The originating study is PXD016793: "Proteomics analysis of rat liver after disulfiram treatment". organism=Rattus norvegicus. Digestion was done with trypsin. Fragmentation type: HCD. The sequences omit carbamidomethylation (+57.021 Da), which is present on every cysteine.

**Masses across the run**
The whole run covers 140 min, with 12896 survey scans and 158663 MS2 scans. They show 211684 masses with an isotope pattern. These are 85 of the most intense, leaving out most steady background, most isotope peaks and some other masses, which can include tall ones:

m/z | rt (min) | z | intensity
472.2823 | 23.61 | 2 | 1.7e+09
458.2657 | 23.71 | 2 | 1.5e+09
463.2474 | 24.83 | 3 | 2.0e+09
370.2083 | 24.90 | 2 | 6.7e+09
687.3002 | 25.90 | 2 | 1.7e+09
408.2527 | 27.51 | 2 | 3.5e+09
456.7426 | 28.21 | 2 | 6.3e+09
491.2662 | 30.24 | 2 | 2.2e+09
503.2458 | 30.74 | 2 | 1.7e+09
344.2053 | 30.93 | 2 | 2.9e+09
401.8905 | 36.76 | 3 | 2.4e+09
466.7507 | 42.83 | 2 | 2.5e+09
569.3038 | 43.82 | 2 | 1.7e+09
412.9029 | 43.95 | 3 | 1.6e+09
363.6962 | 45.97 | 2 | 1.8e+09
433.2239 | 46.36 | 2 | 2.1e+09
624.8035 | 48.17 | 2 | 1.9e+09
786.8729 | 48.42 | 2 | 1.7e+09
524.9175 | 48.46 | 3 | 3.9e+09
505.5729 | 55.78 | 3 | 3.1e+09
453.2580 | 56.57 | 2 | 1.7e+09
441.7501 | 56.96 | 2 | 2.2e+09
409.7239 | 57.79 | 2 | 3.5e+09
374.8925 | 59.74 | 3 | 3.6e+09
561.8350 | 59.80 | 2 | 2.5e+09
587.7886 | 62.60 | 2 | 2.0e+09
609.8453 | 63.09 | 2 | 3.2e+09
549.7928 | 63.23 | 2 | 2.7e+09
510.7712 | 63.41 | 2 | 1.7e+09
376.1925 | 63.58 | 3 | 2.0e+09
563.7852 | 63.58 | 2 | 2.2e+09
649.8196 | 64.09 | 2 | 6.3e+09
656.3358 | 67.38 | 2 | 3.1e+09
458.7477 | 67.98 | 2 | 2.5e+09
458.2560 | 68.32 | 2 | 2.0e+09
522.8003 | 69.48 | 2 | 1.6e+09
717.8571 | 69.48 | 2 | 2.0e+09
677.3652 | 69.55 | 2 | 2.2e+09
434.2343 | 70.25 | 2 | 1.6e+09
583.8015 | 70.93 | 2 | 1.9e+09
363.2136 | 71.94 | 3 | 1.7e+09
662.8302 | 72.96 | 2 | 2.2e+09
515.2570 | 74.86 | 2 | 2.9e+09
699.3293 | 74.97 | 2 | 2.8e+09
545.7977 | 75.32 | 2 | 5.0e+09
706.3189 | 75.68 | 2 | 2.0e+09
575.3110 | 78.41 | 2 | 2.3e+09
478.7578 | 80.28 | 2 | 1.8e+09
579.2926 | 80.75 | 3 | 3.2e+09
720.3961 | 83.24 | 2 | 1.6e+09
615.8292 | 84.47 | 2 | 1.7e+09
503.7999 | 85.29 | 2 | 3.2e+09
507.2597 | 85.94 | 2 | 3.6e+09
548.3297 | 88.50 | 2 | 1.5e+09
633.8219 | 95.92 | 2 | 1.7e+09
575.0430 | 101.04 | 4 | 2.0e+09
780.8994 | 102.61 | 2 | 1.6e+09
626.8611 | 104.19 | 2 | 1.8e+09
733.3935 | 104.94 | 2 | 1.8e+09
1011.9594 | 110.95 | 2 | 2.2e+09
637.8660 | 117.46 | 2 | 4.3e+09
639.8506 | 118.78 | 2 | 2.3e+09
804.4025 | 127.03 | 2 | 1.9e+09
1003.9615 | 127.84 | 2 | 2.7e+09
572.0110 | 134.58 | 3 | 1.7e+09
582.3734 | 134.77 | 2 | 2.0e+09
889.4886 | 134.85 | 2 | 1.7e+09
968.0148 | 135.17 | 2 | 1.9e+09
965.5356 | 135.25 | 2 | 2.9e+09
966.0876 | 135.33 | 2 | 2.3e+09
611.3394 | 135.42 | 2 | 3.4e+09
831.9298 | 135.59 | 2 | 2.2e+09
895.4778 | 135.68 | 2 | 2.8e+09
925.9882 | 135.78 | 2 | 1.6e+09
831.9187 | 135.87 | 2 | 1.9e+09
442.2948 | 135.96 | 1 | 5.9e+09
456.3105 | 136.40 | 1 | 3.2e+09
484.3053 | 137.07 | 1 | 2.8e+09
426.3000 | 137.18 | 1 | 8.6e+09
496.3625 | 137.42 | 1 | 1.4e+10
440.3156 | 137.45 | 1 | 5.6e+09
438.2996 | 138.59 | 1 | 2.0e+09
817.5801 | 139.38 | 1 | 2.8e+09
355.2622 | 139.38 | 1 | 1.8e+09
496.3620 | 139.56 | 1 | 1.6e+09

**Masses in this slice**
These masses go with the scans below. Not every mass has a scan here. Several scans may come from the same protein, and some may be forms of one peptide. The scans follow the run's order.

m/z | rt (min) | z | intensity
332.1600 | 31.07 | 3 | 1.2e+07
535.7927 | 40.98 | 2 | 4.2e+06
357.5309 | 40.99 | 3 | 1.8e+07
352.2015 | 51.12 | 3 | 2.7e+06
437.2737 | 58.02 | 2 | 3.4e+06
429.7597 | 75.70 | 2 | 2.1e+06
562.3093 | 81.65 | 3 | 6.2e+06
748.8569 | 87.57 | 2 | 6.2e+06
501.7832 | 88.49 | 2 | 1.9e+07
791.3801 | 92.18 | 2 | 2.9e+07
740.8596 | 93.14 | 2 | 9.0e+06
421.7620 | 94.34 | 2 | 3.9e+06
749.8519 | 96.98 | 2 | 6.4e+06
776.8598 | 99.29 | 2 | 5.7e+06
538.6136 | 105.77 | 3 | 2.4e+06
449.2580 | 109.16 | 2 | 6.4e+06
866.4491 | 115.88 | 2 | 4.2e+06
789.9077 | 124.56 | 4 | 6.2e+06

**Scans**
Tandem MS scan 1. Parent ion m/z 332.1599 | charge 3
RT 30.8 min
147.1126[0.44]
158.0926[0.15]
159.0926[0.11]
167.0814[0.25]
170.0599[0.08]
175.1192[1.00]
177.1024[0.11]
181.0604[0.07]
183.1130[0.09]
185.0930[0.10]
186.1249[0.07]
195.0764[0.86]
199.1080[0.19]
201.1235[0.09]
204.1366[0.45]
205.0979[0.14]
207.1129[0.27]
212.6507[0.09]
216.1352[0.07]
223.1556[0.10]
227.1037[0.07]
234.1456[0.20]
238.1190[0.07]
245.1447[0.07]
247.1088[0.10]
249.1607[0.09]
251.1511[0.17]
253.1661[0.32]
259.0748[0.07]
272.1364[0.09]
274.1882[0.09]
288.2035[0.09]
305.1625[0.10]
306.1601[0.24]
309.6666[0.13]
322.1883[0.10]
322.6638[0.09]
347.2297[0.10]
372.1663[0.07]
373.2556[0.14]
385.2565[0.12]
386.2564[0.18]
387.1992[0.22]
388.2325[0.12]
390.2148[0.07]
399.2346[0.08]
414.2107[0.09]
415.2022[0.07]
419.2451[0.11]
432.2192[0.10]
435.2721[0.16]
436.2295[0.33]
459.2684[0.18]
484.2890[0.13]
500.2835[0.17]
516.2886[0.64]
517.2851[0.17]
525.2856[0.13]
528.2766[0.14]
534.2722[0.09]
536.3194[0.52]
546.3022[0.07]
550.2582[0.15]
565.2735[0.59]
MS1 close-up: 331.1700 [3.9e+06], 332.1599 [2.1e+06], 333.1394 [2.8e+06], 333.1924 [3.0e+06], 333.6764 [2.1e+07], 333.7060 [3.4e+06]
Interpreted peaks:
147.11	y1
234.15	y2
347.23	y3
484.29	y4
216.14	y2-H2O
259.07	b2-H2O
372.17	b6-H2O++
Sequence: EM[+15.9949]AYHLSK (probable)
Protein: 11-beta-hydroxysteroid dehydrogenase 1 (Hsd11b1, P16232)

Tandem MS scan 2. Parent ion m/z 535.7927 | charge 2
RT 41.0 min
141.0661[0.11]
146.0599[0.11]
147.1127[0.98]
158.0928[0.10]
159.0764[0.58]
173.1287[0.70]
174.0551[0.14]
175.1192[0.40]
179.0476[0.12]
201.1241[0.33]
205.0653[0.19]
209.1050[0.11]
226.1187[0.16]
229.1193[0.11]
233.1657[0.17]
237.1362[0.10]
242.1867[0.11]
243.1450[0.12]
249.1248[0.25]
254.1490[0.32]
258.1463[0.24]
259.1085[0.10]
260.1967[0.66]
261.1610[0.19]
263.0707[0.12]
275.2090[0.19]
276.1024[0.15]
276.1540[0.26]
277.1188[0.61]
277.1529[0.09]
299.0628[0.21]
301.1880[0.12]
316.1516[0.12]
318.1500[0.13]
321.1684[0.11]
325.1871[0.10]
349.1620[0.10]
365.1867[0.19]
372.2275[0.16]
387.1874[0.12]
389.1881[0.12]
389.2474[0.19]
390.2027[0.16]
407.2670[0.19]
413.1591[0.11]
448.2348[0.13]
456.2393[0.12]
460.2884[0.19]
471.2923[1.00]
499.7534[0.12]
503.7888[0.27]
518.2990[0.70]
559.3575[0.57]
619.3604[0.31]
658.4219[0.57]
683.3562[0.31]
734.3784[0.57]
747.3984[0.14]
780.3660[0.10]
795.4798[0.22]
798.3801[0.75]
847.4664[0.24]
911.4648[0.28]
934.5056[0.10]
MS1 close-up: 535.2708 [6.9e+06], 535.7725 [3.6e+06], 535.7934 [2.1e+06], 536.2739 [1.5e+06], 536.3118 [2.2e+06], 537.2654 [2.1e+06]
Interpreted peaks:
175.12	y1
460.29	y4
559.36	y5
658.42	y6
795.48	y7
205.07	b2
276.10	b3
413.16	b4
158.09	y1-NH3
389.25	y7-H2O++
141.07	b2-CH4SO
349.16	b4-CH4SO
Sequence: M[+15.9949]GAHVVLTAR (confident)
Protein: 11-beta-hydroxysteroid dehydrogenase 1 (Hsd11b1, P16232)

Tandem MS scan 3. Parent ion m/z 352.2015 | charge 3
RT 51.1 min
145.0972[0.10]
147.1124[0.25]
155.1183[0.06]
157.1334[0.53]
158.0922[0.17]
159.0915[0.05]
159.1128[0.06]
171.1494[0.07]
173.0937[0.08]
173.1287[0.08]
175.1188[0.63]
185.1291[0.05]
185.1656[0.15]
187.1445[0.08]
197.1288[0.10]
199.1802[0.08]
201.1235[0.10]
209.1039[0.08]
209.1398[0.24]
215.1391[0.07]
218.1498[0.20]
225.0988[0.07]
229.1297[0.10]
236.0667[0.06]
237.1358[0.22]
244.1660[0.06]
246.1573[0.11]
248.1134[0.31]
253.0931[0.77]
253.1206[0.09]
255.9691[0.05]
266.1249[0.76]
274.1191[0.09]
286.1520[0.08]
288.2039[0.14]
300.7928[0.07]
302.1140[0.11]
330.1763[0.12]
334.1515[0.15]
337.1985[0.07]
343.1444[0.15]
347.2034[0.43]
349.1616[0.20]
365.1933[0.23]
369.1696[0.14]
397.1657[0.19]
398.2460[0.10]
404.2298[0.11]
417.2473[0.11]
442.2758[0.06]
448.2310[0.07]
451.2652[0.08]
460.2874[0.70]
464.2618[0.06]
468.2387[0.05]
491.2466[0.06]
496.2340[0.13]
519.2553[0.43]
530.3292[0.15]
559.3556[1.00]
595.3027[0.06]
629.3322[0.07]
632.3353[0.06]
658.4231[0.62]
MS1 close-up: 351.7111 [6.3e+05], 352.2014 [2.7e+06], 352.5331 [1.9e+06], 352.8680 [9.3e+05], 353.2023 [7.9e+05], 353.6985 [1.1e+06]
Relative to scan 2, this peptide measures about 15.99 Da lighter. Shared peaks include scan 2's y1, y4, y5 and y6. Shifted by that mass: scan 2's b4 to 397.17.
Interpreted peaks:
175.12	y1
246.16	y2
347.20	y3
460.29	y4
559.36	y5
658.42	y6
398.25	y7++
397.17	b4
496.23	b5
595.30	b6
158.09	y1-NH3
229.13	y2-NH3
330.18	y3-NH3
442.28	y4-H2O
369.17	a4
468.24	a5
266.12	int. GAH
365.19	int. GAHV
Sequence: MGAHVVLTAR (probable)
Protein: 11-beta-hydroxysteroid dehydrogenase 1 (Hsd11b1, P16232)

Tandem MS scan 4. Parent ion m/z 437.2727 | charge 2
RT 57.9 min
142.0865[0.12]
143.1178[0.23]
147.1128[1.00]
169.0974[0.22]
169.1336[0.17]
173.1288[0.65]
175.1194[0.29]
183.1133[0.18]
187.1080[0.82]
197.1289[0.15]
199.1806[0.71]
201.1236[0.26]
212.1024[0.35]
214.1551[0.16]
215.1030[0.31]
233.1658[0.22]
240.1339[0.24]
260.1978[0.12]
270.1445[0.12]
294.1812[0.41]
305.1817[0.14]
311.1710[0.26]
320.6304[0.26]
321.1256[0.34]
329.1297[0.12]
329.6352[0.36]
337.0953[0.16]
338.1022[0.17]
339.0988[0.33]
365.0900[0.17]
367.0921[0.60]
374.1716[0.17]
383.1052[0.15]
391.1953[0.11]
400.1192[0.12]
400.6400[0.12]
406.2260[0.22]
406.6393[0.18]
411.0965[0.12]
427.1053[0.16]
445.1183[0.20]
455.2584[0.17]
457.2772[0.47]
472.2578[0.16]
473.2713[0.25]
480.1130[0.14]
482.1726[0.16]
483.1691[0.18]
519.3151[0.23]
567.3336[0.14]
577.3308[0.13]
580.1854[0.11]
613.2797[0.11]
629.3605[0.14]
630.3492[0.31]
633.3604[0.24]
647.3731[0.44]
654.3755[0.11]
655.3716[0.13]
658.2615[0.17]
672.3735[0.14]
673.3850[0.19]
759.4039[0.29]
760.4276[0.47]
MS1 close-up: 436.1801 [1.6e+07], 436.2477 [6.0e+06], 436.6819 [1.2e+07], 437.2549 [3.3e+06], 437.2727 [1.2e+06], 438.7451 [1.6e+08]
Interpreted peaks:
147.11	y1
305.18	y3
406.23	y4
519.32	y5
647.37	y6
629.36	y6-H2O
630.35	y6-NH3
199.18	a2
Sequence: IIQLTGTK (confident)
Protein: Aldehyde oxidase 3 (Aox3, Q5QE80)

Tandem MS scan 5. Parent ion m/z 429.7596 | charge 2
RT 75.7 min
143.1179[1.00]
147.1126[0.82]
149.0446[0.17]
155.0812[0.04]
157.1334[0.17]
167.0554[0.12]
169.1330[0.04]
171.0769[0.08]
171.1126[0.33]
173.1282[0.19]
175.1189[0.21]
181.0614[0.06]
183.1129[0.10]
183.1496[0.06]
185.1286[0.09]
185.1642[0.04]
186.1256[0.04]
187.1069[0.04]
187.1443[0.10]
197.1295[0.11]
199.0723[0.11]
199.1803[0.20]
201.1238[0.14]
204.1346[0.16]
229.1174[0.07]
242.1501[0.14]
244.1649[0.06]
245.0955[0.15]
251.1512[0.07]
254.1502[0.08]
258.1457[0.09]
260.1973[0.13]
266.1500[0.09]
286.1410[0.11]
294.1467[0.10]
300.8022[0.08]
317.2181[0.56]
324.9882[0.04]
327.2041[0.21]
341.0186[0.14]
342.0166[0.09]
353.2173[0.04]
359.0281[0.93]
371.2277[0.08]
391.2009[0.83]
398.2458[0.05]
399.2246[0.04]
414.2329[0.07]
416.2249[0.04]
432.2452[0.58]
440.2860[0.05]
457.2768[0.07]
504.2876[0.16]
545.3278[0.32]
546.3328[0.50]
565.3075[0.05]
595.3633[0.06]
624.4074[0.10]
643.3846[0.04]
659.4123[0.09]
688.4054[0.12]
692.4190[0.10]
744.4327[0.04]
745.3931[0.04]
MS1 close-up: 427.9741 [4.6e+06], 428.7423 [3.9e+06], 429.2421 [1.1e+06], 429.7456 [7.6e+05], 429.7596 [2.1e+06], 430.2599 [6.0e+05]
Interpreted peaks:
147.11	y1
294.15	y2
391.20	y3
504.29	y4
688.41	y6
171.11	b2
242.15	b3
327.20	y3-CH4SO
440.29	y4-CH4SO
624.41	y6-CH4SO
143.12	a2
Sequence: GIAIIPM[+15.9949]K (confident)
Protein: Aldehyde oxidase 3 (Aox3, Q5QE80)

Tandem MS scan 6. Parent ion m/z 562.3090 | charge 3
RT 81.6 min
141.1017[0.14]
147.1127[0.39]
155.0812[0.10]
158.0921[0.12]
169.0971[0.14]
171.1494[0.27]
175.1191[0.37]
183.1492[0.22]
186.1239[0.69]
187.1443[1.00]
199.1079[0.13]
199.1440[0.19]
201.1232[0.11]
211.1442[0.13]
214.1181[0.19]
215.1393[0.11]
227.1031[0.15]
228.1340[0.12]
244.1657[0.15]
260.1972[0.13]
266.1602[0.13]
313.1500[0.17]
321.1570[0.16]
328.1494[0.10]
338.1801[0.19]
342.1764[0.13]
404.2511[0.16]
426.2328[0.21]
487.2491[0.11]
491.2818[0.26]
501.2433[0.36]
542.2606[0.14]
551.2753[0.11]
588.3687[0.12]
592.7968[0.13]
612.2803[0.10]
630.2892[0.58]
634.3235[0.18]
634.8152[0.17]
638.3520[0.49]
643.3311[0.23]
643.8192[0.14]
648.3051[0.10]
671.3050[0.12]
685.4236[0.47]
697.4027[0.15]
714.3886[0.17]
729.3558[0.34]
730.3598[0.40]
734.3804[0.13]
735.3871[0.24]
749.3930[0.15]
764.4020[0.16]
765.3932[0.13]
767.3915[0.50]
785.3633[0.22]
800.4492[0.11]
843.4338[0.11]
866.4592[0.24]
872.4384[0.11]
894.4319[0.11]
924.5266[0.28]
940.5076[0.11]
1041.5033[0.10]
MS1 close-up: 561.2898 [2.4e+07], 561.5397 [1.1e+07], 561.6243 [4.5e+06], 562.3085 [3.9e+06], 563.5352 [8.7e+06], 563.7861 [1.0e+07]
Interpreted peaks:
147.11	y1
260.20	y2
187.14	y3++
244.17	y4++
588.37	y5
685.42	y6
800.45	y7
735.39	y12++
215.14	b2
866.46	b7-H2O
313.15	int. PTN
426.23	int. PTNL
Sequence: TIHKQEFDPTNLIK picked at isotope +1 (confident)
Protein: Aldehyde oxidase 3 (Aox3, Q5QE80)

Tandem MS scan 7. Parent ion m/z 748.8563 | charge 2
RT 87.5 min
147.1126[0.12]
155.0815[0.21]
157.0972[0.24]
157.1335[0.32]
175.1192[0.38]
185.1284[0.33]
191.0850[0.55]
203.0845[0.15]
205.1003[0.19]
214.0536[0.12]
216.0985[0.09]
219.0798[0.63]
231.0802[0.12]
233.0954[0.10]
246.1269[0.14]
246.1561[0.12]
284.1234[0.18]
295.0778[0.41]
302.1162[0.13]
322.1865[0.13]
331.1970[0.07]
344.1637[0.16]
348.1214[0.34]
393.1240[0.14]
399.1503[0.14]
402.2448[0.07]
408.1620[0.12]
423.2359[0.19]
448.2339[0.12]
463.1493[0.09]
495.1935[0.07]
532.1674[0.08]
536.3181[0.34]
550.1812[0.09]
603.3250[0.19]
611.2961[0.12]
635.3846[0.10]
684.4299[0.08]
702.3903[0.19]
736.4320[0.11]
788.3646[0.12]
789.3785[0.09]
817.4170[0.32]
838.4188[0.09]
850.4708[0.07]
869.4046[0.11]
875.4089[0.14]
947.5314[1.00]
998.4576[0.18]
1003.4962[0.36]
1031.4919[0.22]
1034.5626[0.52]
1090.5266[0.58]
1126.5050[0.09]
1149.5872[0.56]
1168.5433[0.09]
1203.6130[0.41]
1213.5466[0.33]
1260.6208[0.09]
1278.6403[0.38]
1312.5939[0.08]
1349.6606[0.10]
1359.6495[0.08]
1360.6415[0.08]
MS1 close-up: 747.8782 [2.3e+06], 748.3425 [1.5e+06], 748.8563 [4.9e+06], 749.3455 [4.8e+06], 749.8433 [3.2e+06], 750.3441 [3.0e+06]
Interpreted peaks:
175.12	y1
322.19	y2
423.24	y3
536.32	y4
635.38	y5
736.43	y6
850.47	y7
947.53	y8
1034.56	y9
1149.59	y10
1278.64	y11
1349.66	y12
219.08	b2
348.12	b3
463.15	b4
550.18	b5
1260.62	y11-H2O
155.08	b2-CH4SO
284.12	b3-CH4SO
399.15	b4-CH4SO
532.17	b5-H2O
191.09	a2
216.10	int. NT
Sequence: M[+15.9949]AEDSPNTVLTFR (confident)
Protein: Aldehyde oxidase 3 (Aox3, Q5QE80)
Further peaks fit a co-eluting peptide: M[+15.9949]M[+15.9949]LSWDVSNGVAR/2 at m/z 749.34, with y2 246.16, b2 295.08, y4 402.24, b3 408.16, b4 495.19, y7 702.39, y8 817.42, y9 1003.50, y10 1090.53, y11 1203.61

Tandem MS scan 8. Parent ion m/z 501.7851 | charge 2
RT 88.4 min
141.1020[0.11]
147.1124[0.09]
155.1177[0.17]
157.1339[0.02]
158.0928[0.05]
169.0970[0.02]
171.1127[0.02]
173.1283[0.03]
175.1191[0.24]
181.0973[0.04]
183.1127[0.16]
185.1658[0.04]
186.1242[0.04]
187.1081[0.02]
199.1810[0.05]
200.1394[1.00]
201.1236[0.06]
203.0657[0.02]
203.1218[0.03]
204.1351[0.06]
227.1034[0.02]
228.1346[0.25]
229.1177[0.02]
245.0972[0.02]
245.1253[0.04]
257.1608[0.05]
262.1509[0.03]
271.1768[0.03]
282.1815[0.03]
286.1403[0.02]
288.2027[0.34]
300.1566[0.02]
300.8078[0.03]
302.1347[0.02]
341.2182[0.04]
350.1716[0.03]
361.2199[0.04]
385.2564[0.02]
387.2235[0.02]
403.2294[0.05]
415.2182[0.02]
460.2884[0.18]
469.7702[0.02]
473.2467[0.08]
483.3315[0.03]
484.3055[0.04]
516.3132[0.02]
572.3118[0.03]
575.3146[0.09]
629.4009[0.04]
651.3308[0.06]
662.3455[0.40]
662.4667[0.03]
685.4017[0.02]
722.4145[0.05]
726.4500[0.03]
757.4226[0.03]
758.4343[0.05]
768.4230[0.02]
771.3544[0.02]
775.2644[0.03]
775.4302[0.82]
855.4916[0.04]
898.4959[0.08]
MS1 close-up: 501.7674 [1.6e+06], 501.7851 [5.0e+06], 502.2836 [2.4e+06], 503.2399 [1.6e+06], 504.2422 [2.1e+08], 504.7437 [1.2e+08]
Interpreted peaks:
175.12	y1
262.15	y2
361.22	y3
460.29	y4
575.31	y5
662.35	y6
775.43	y7
228.13	b2
341.22	b3
158.09	y1-NH3
245.13	y2-NH3
757.42	y7-H2O
200.14	a2
169.10	int. VS-H2O
173.13	int. LS-CO
183.11	int. LS-H2O
187.11	int. VS
201.12	int. LS
203.07	int. SD
302.13	int. SDV
415.22	int. LSDV
Sequence: NILSDVVSR (confident)
Protein: Aldehyde oxidase 3 (Aox3, Q5QE80)
Further peaks fit a co-eluting peptide: M[+15.9949]PELIDIR/2 at m/z 501.77, with b2 245.10, y2 288.20, y3 403.23, y4 516.31, y5 629.40, y7 855.49

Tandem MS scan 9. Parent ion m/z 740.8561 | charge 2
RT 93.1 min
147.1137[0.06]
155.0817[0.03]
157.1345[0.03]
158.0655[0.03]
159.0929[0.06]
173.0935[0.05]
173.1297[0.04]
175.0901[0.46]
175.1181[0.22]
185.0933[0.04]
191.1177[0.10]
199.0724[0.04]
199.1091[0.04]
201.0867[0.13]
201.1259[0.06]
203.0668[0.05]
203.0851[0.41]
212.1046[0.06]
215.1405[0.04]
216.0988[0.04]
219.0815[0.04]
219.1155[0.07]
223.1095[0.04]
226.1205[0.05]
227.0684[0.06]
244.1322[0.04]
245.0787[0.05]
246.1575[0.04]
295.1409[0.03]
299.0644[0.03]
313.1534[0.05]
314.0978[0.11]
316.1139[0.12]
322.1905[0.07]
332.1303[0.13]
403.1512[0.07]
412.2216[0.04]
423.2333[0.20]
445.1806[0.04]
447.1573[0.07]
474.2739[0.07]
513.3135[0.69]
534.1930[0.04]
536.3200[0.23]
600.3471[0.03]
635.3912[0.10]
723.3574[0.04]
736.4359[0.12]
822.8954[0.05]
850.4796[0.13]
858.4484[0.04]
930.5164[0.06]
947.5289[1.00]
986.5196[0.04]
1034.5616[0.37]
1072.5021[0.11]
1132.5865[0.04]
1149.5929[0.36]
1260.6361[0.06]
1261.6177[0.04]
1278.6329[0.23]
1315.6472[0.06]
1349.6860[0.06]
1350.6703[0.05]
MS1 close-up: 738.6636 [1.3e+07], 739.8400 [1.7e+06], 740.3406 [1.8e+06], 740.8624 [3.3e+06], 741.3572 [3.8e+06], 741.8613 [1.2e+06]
Relative to scan 7, this peptide measures about 16.00 Da lighter. The peaks in common include that scan's y5, y6, y7, y8, y9, y10, y11 and y12. Shifted by that mass: scan 7's b2 to 203.09, b3 to 332.13, b4 to 447.16, b5 to 534.19.
Interpreted peaks:
175.12	y1
322.19	y2
423.23	y3
536.32	y4
635.39	y5
736.44	y6
850.48	y7
947.53	y8
474.27	y8++
1034.56	y9
1149.59	y10
1278.63	y11
1349.69	y12
203.09	b2
332.13	b3
447.16	b4
534.19	b5
930.52	y8-NH3
1260.64	y11-H2O
1261.62	y11-NH3
175.09	a2
173.09	int. AE-CO
185.09	int. SP
201.09	int. AE
203.07	int. DS
212.10	int. PN
215.14	int. LT
216.10	int. NT
227.07	int. ED-H2O
245.08	int. ED
295.14	int. PNT-H2O
313.15	int. PNT
316.11	int. AED
412.22	int. PNTV
Sequence: MAEDSPNTVLTFR (confident)
Protein: Aldehyde oxidase 3 (Aox3, Q5QE80)

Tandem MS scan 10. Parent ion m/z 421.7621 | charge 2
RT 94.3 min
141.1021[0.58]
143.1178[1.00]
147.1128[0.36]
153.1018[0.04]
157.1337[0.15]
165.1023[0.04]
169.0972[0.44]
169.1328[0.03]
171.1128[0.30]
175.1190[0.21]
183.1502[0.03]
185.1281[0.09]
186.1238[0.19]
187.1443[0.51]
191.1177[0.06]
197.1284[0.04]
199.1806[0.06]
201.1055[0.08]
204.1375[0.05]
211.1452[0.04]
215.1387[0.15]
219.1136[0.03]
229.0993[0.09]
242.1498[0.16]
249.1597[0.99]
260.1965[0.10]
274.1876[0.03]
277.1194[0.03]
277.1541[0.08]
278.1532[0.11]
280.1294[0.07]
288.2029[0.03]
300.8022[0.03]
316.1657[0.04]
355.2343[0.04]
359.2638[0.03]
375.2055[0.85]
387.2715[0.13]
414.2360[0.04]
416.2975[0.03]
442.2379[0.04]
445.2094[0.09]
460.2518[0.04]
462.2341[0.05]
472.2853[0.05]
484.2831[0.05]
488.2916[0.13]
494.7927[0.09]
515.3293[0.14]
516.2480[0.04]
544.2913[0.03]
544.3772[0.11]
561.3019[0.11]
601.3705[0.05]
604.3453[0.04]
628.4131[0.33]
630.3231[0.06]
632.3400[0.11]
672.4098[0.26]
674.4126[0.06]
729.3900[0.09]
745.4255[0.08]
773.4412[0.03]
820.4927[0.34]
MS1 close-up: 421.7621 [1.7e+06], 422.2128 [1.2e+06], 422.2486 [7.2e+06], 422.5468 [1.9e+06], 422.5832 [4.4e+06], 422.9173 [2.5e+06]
Against scan 5, this peptide measures about 16.00 Da lighter. The peaks in common include that scan's b2, b3 and y1. Shifted by that mass: scan 5's y2 to 278.15, y3 to 375.21, y4 to 488.29, y6 to 672.41.
Interpreted peaks:
147.11	y1
278.15	y2
375.21	y3
488.29	y4
601.37	y5
672.41	y6
171.11	b2
242.15	b3
355.23	b4
153.10	b2-H2O
143.12	a2
Sequence: GIAIIPMK (confident)
Protein: Aldehyde oxidase 3 (Aox3, Q5QE80)

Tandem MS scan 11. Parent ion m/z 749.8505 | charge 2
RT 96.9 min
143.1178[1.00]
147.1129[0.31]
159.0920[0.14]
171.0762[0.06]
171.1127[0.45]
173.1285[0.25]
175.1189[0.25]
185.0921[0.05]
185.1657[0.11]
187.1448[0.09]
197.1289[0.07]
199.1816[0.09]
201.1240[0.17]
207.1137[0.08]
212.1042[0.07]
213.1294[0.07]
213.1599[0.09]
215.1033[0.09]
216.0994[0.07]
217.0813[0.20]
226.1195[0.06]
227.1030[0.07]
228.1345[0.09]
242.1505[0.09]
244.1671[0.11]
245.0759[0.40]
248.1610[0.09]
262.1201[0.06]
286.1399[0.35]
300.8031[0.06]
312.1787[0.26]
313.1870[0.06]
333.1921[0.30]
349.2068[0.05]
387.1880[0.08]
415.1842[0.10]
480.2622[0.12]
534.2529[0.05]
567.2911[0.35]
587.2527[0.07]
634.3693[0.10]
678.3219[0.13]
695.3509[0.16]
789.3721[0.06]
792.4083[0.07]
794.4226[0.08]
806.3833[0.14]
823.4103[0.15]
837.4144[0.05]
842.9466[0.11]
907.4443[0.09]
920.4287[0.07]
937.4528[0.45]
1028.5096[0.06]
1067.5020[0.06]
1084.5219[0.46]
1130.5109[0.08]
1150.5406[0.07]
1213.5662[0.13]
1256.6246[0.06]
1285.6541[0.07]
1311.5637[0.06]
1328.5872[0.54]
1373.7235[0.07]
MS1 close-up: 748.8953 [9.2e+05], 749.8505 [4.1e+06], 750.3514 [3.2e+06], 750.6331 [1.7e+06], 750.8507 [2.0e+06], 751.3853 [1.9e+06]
Interpreted peaks:
147.11	y1
333.19	y2
480.26	y3
567.29	y4
695.35	y5
823.41	y6
937.45	y7
1084.52	y8
1213.57	y9
1328.59	y10
171.11	b2
286.14	b3
415.18	b4
678.32	y5-NH3
806.38	y6-NH3
920.43	y7-NH3
1067.50	y8-NH3
534.25	y8-NH3++
1311.56	y10-NH3
143.12	a2
387.19	a4
215.10	int. VD
216.10	int. QS
217.08	int. DE-CO
245.08	int. DE
262.12	int. FN
159.09	imm W
Sequence: AVDEFNQQSFWK (confident)
Protein: Aldehyde oxidase 3 (Aox3, Q5QE80)

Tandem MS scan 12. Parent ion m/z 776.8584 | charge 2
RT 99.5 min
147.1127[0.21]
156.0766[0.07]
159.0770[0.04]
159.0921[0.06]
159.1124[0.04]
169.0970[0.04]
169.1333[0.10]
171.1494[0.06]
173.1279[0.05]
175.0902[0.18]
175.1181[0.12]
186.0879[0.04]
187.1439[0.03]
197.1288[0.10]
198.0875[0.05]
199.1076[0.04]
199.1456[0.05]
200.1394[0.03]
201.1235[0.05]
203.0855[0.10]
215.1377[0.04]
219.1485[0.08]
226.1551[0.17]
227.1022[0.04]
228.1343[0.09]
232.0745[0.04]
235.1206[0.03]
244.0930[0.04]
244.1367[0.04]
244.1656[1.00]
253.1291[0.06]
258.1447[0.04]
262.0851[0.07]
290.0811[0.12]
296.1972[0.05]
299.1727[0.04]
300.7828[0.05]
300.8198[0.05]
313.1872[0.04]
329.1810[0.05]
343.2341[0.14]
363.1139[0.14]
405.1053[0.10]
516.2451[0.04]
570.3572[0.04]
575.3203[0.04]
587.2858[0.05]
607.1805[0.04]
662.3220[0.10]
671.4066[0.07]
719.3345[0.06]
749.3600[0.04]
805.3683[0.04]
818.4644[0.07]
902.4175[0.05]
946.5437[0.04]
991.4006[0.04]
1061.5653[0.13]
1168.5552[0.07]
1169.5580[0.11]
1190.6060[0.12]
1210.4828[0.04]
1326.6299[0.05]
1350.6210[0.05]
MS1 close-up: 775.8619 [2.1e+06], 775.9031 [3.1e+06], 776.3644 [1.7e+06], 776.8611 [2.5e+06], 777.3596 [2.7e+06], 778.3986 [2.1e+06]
Interpreted peaks:
147.11	y1
244.17	y2
343.23	y3
570.36	y5
671.41	y6
818.46	y7
946.54	y8
1061.57	y9
1190.61	y10
1350.62	y11
203.09	b2
363.11	b3
607.18	b5
1210.48	b10
226.16	y2-H2O
587.29	y10-NH3++
175.09	a2
169.13	int. VP-CO
197.13	int. VP
200.14	int. NL-CO
228.13	int. NL
232.07	int. AC
244.09	int. DQ
262.09	int. CE-CO
290.08	int. CE
329.18	int. TNL
405.11	int. CED
Sequence: MACEDQFTNLVPK (confident)
Protein: Aldehyde oxidase 3 (Aox3, Q5QE80)

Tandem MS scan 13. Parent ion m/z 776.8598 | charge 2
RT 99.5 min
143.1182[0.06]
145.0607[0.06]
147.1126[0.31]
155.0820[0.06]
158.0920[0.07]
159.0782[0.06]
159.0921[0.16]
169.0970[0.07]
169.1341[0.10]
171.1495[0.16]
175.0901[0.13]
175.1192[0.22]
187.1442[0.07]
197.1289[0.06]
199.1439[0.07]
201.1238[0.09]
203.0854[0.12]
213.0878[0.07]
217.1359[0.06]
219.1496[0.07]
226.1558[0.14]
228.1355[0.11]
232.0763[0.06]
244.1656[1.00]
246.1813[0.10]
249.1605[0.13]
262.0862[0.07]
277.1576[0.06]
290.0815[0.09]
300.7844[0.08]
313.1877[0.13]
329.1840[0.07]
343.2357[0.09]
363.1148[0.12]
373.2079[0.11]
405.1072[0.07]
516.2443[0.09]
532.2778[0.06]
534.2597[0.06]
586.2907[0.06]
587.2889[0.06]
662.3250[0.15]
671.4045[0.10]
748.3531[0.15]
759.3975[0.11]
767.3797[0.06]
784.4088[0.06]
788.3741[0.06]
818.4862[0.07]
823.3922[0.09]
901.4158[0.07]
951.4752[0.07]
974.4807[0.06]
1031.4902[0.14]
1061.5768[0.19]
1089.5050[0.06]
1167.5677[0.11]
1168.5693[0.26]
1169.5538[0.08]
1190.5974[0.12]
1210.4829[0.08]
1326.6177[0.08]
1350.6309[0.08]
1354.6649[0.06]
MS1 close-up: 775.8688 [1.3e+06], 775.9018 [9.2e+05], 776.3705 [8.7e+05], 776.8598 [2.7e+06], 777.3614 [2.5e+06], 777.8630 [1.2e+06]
The same precursor as scan 12 and at about the same time. Shared peaks include scan 12's b10, y1, y2, y3, y6, y9, y10 and y11.
Interpreted peaks:
147.11	y1
244.17	y2
343.24	y3
671.40	y6
818.49	y7
1061.58	y9
1190.60	y10
1350.63	y11
203.09	b2
363.11	b3
1210.48	b10
226.16	y2-H2O
587.29	y10-NH3++
175.09	a2
329.18	int. TNL
405.11	int. CED
Sequence: MACEDQFTNLVPK (confident)
Protein: Aldehyde oxidase 3 (Aox3, Q5QE80)

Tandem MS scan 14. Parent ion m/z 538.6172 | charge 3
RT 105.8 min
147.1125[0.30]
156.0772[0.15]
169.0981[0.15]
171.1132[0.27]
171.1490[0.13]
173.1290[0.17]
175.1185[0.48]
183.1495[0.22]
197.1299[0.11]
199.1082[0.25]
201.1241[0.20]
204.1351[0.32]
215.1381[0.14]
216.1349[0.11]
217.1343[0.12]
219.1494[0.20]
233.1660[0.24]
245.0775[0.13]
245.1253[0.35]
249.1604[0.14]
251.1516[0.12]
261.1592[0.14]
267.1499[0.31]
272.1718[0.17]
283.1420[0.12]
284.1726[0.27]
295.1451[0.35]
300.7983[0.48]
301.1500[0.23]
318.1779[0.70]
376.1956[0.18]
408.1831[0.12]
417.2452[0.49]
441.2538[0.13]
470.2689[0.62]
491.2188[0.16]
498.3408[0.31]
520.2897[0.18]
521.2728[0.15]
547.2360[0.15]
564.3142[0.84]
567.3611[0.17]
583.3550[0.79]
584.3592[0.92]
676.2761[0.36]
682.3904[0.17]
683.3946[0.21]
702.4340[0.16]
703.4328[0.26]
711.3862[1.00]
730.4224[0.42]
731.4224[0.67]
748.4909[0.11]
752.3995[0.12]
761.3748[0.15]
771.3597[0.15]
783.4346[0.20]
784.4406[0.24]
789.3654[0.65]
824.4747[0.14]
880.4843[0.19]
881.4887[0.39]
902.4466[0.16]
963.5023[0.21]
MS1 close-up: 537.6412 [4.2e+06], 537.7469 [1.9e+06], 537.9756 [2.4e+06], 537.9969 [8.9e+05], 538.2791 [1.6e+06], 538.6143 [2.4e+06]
Interpreted peaks:
147.11	y1
204.14	y2
318.18	y3
417.25	y4
564.31	y5
711.39	y6
824.47	y7
216.13	b2
547.24	b5
676.28	b6
789.37	b7
902.45	b8
301.15	y3-NH3
199.11	b2-NH3
771.36	b7-H2O
Sequence: SKESDELIFFVNGK picked at isotope +1 (probable)
Protein: Aldehyde oxidase 3 (Aox3, Q5QE80)

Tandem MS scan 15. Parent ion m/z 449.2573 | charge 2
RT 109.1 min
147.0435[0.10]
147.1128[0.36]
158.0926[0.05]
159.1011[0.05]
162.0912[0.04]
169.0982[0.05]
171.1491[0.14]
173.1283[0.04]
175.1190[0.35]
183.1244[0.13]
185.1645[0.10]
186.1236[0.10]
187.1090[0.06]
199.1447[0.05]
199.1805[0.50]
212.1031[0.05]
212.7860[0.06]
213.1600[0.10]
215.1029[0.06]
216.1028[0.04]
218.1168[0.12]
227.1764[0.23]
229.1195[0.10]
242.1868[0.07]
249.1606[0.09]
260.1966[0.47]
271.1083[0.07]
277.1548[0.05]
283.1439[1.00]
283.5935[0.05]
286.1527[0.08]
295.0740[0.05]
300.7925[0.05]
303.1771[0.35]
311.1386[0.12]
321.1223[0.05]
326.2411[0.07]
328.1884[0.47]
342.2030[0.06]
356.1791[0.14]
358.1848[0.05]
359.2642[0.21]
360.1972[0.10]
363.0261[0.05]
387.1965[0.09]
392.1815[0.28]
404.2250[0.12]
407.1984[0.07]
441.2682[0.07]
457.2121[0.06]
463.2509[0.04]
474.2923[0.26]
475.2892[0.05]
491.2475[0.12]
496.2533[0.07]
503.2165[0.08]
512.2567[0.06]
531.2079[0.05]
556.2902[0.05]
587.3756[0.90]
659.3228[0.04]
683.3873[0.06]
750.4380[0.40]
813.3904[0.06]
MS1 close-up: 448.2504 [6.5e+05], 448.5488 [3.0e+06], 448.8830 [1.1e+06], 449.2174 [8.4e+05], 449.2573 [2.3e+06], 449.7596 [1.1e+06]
Interpreted peaks:
147.11	y1
260.20	y2
359.26	y3
474.29	y4
587.38	y5
750.44	y6
311.14	b2
242.19	y2-H2O
283.14	a2
328.19	int. LDV
392.18	int. YLD
441.27	int. LDVL
491.25	int. YLDV
Sequence: FYLDVLK (confident)
Protein: Aldehyde oxidase 3 (Aox3, Q5QE80)

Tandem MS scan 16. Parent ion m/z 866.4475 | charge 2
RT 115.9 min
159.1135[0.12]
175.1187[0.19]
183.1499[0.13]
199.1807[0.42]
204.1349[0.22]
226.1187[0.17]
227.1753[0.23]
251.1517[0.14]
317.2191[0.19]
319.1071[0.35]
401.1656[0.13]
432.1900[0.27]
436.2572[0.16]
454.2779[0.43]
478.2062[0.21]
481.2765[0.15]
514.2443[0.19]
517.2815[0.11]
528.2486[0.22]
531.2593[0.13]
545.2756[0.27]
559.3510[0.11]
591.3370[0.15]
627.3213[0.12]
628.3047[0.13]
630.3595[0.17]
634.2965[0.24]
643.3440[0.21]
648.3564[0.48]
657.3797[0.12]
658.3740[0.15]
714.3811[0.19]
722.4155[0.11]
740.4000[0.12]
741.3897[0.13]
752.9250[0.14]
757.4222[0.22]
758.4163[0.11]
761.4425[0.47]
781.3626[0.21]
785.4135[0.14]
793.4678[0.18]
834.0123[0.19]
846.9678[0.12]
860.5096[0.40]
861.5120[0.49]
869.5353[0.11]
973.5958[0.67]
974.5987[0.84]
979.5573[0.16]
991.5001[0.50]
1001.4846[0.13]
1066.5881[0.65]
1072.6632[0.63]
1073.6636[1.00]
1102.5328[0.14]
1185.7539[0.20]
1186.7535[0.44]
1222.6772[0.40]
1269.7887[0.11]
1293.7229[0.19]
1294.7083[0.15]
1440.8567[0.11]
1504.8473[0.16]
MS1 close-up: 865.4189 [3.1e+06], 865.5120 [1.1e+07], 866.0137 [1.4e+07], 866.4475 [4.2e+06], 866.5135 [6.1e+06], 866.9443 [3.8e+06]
Interpreted peaks:
478.21	y4
634.30	y6
781.36	y7
991.50	y9
514.24	b5
183.15	a2
Sequence: LPTSDLNPIFGVGNCK (probable)
Protein: Aldehyde oxidase 3 (Aox3, Q5QE80)
Further peaks fit a co-eluting peptide: LLGNM[+15.9949]IVIVLGHHLGK/2 at m/z 865.51, with y2 204.13, b2 227.18, y3 317.22, y4 454.28, b5 545.28, y5 591.34, y6 648.36, b7 757.42, y7 761.44, y8 860.51, y9 973.60, y10 1072.66

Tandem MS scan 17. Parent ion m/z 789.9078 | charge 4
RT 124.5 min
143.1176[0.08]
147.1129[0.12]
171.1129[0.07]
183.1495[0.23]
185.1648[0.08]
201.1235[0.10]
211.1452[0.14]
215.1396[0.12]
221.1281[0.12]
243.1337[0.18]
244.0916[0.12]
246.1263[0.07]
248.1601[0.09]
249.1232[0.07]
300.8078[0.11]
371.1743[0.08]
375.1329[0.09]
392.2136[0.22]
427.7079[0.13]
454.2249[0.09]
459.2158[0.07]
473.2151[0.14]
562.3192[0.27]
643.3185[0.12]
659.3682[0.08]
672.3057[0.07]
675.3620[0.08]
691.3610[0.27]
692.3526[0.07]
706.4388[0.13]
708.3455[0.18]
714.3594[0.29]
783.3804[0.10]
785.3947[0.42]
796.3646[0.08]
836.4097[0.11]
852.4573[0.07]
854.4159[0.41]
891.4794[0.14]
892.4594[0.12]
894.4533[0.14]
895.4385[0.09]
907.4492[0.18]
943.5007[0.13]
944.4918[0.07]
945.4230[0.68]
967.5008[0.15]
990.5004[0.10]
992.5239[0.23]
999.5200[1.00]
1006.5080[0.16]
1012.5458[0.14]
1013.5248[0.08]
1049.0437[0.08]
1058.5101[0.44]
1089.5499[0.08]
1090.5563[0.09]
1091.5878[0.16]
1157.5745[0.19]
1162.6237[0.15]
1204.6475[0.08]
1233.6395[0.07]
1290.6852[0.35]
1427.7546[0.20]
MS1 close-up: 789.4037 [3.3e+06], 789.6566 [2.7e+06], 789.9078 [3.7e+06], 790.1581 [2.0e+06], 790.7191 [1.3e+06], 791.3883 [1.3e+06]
Interpreted peaks:
147.11	y1
248.16	y2
392.21	y4
562.32	y6
691.36	y7
891.48	y9
992.52	y10
1091.59	y11
1162.62	y12
1290.69	y14
1427.75	y15
894.45	y18++
999.52	y20++
1049.04	y21++
201.12	b2
643.32	b6
714.36	b7
785.39	b8
945.42	b9
473.22	b9++
1058.51	b10
1157.57	b11
675.36	b13-H2O++
143.12	int. AV-CO
171.11	int. AV
183.15	int. PI-CO
211.15	int. PI
371.17	int. PIC
708.35	int. PICSLH
Sequence: ISHFSAAACLVPICSLHGAAVTTVEGIGSTK picked at isotope +2 (confident)
Protein: Aldehyde oxidase 3 (Aox3, Q5QE80)

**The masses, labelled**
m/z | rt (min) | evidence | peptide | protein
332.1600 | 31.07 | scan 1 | EM[+15.9949]AYHLSK | Hsd11b1
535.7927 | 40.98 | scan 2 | M[+15.9949]GAHVVLTAR | Hsd11b1
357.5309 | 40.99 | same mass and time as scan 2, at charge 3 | M[+15.9949]GAHVVLTAR | Hsd11b1
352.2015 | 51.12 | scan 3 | MGAHVVLTAR | Hsd11b1
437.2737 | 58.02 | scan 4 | IIQLTGTK | Aox3
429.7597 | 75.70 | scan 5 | GIAIIPM[+15.9949]K | Aox3
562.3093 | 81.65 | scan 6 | TIHKQEFDPTNLIK picked at isotope +1 | Aox3
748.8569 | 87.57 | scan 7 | M[+15.9949]AEDSPNTVLTFR | Aox3
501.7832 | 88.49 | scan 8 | NILSDVVSR | Aox3
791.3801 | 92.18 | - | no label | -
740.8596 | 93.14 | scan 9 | MAEDSPNTVLTFR | Aox3
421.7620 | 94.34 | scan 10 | GIAIIPMK | Aox3
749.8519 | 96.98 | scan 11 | AVDEFNQQSFWK | Aox3
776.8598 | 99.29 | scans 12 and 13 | MACEDQFTNLVPK | Aox3
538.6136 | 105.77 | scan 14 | SKESDELIFFVNGK picked at isotope +1 | Aox3
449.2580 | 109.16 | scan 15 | FYLDVLK | Aox3
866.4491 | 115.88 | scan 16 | LPTSDLNPIFGVGNCK | Aox3
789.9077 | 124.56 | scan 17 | ISHFSAAACLVPICSLHGAAVTTVEGIGSTK picked at isotope +2 | Aox3

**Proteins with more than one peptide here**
- Scans 1, 2 and 3: 2 peptides of 11-beta-hydroxysteroid dehydrogenase 1 (Hsd11b1, P16232). These scans cover residues 45-62 of its 288 residues.
- Scans 4, 5, 6, 7, 8, 9, 10, 11, 12, 13, 14, 15, 16 and 17: 11 peptides of Aldehyde oxidase 3 (Aox3, Q5QE80). These scans cover residues 4-17, 37-44, 69-99, 225-237, 317-325, 363-378, 525-531, 957-970, 987-998, 1001-1008 and 1308-1320 of its 1334 residues.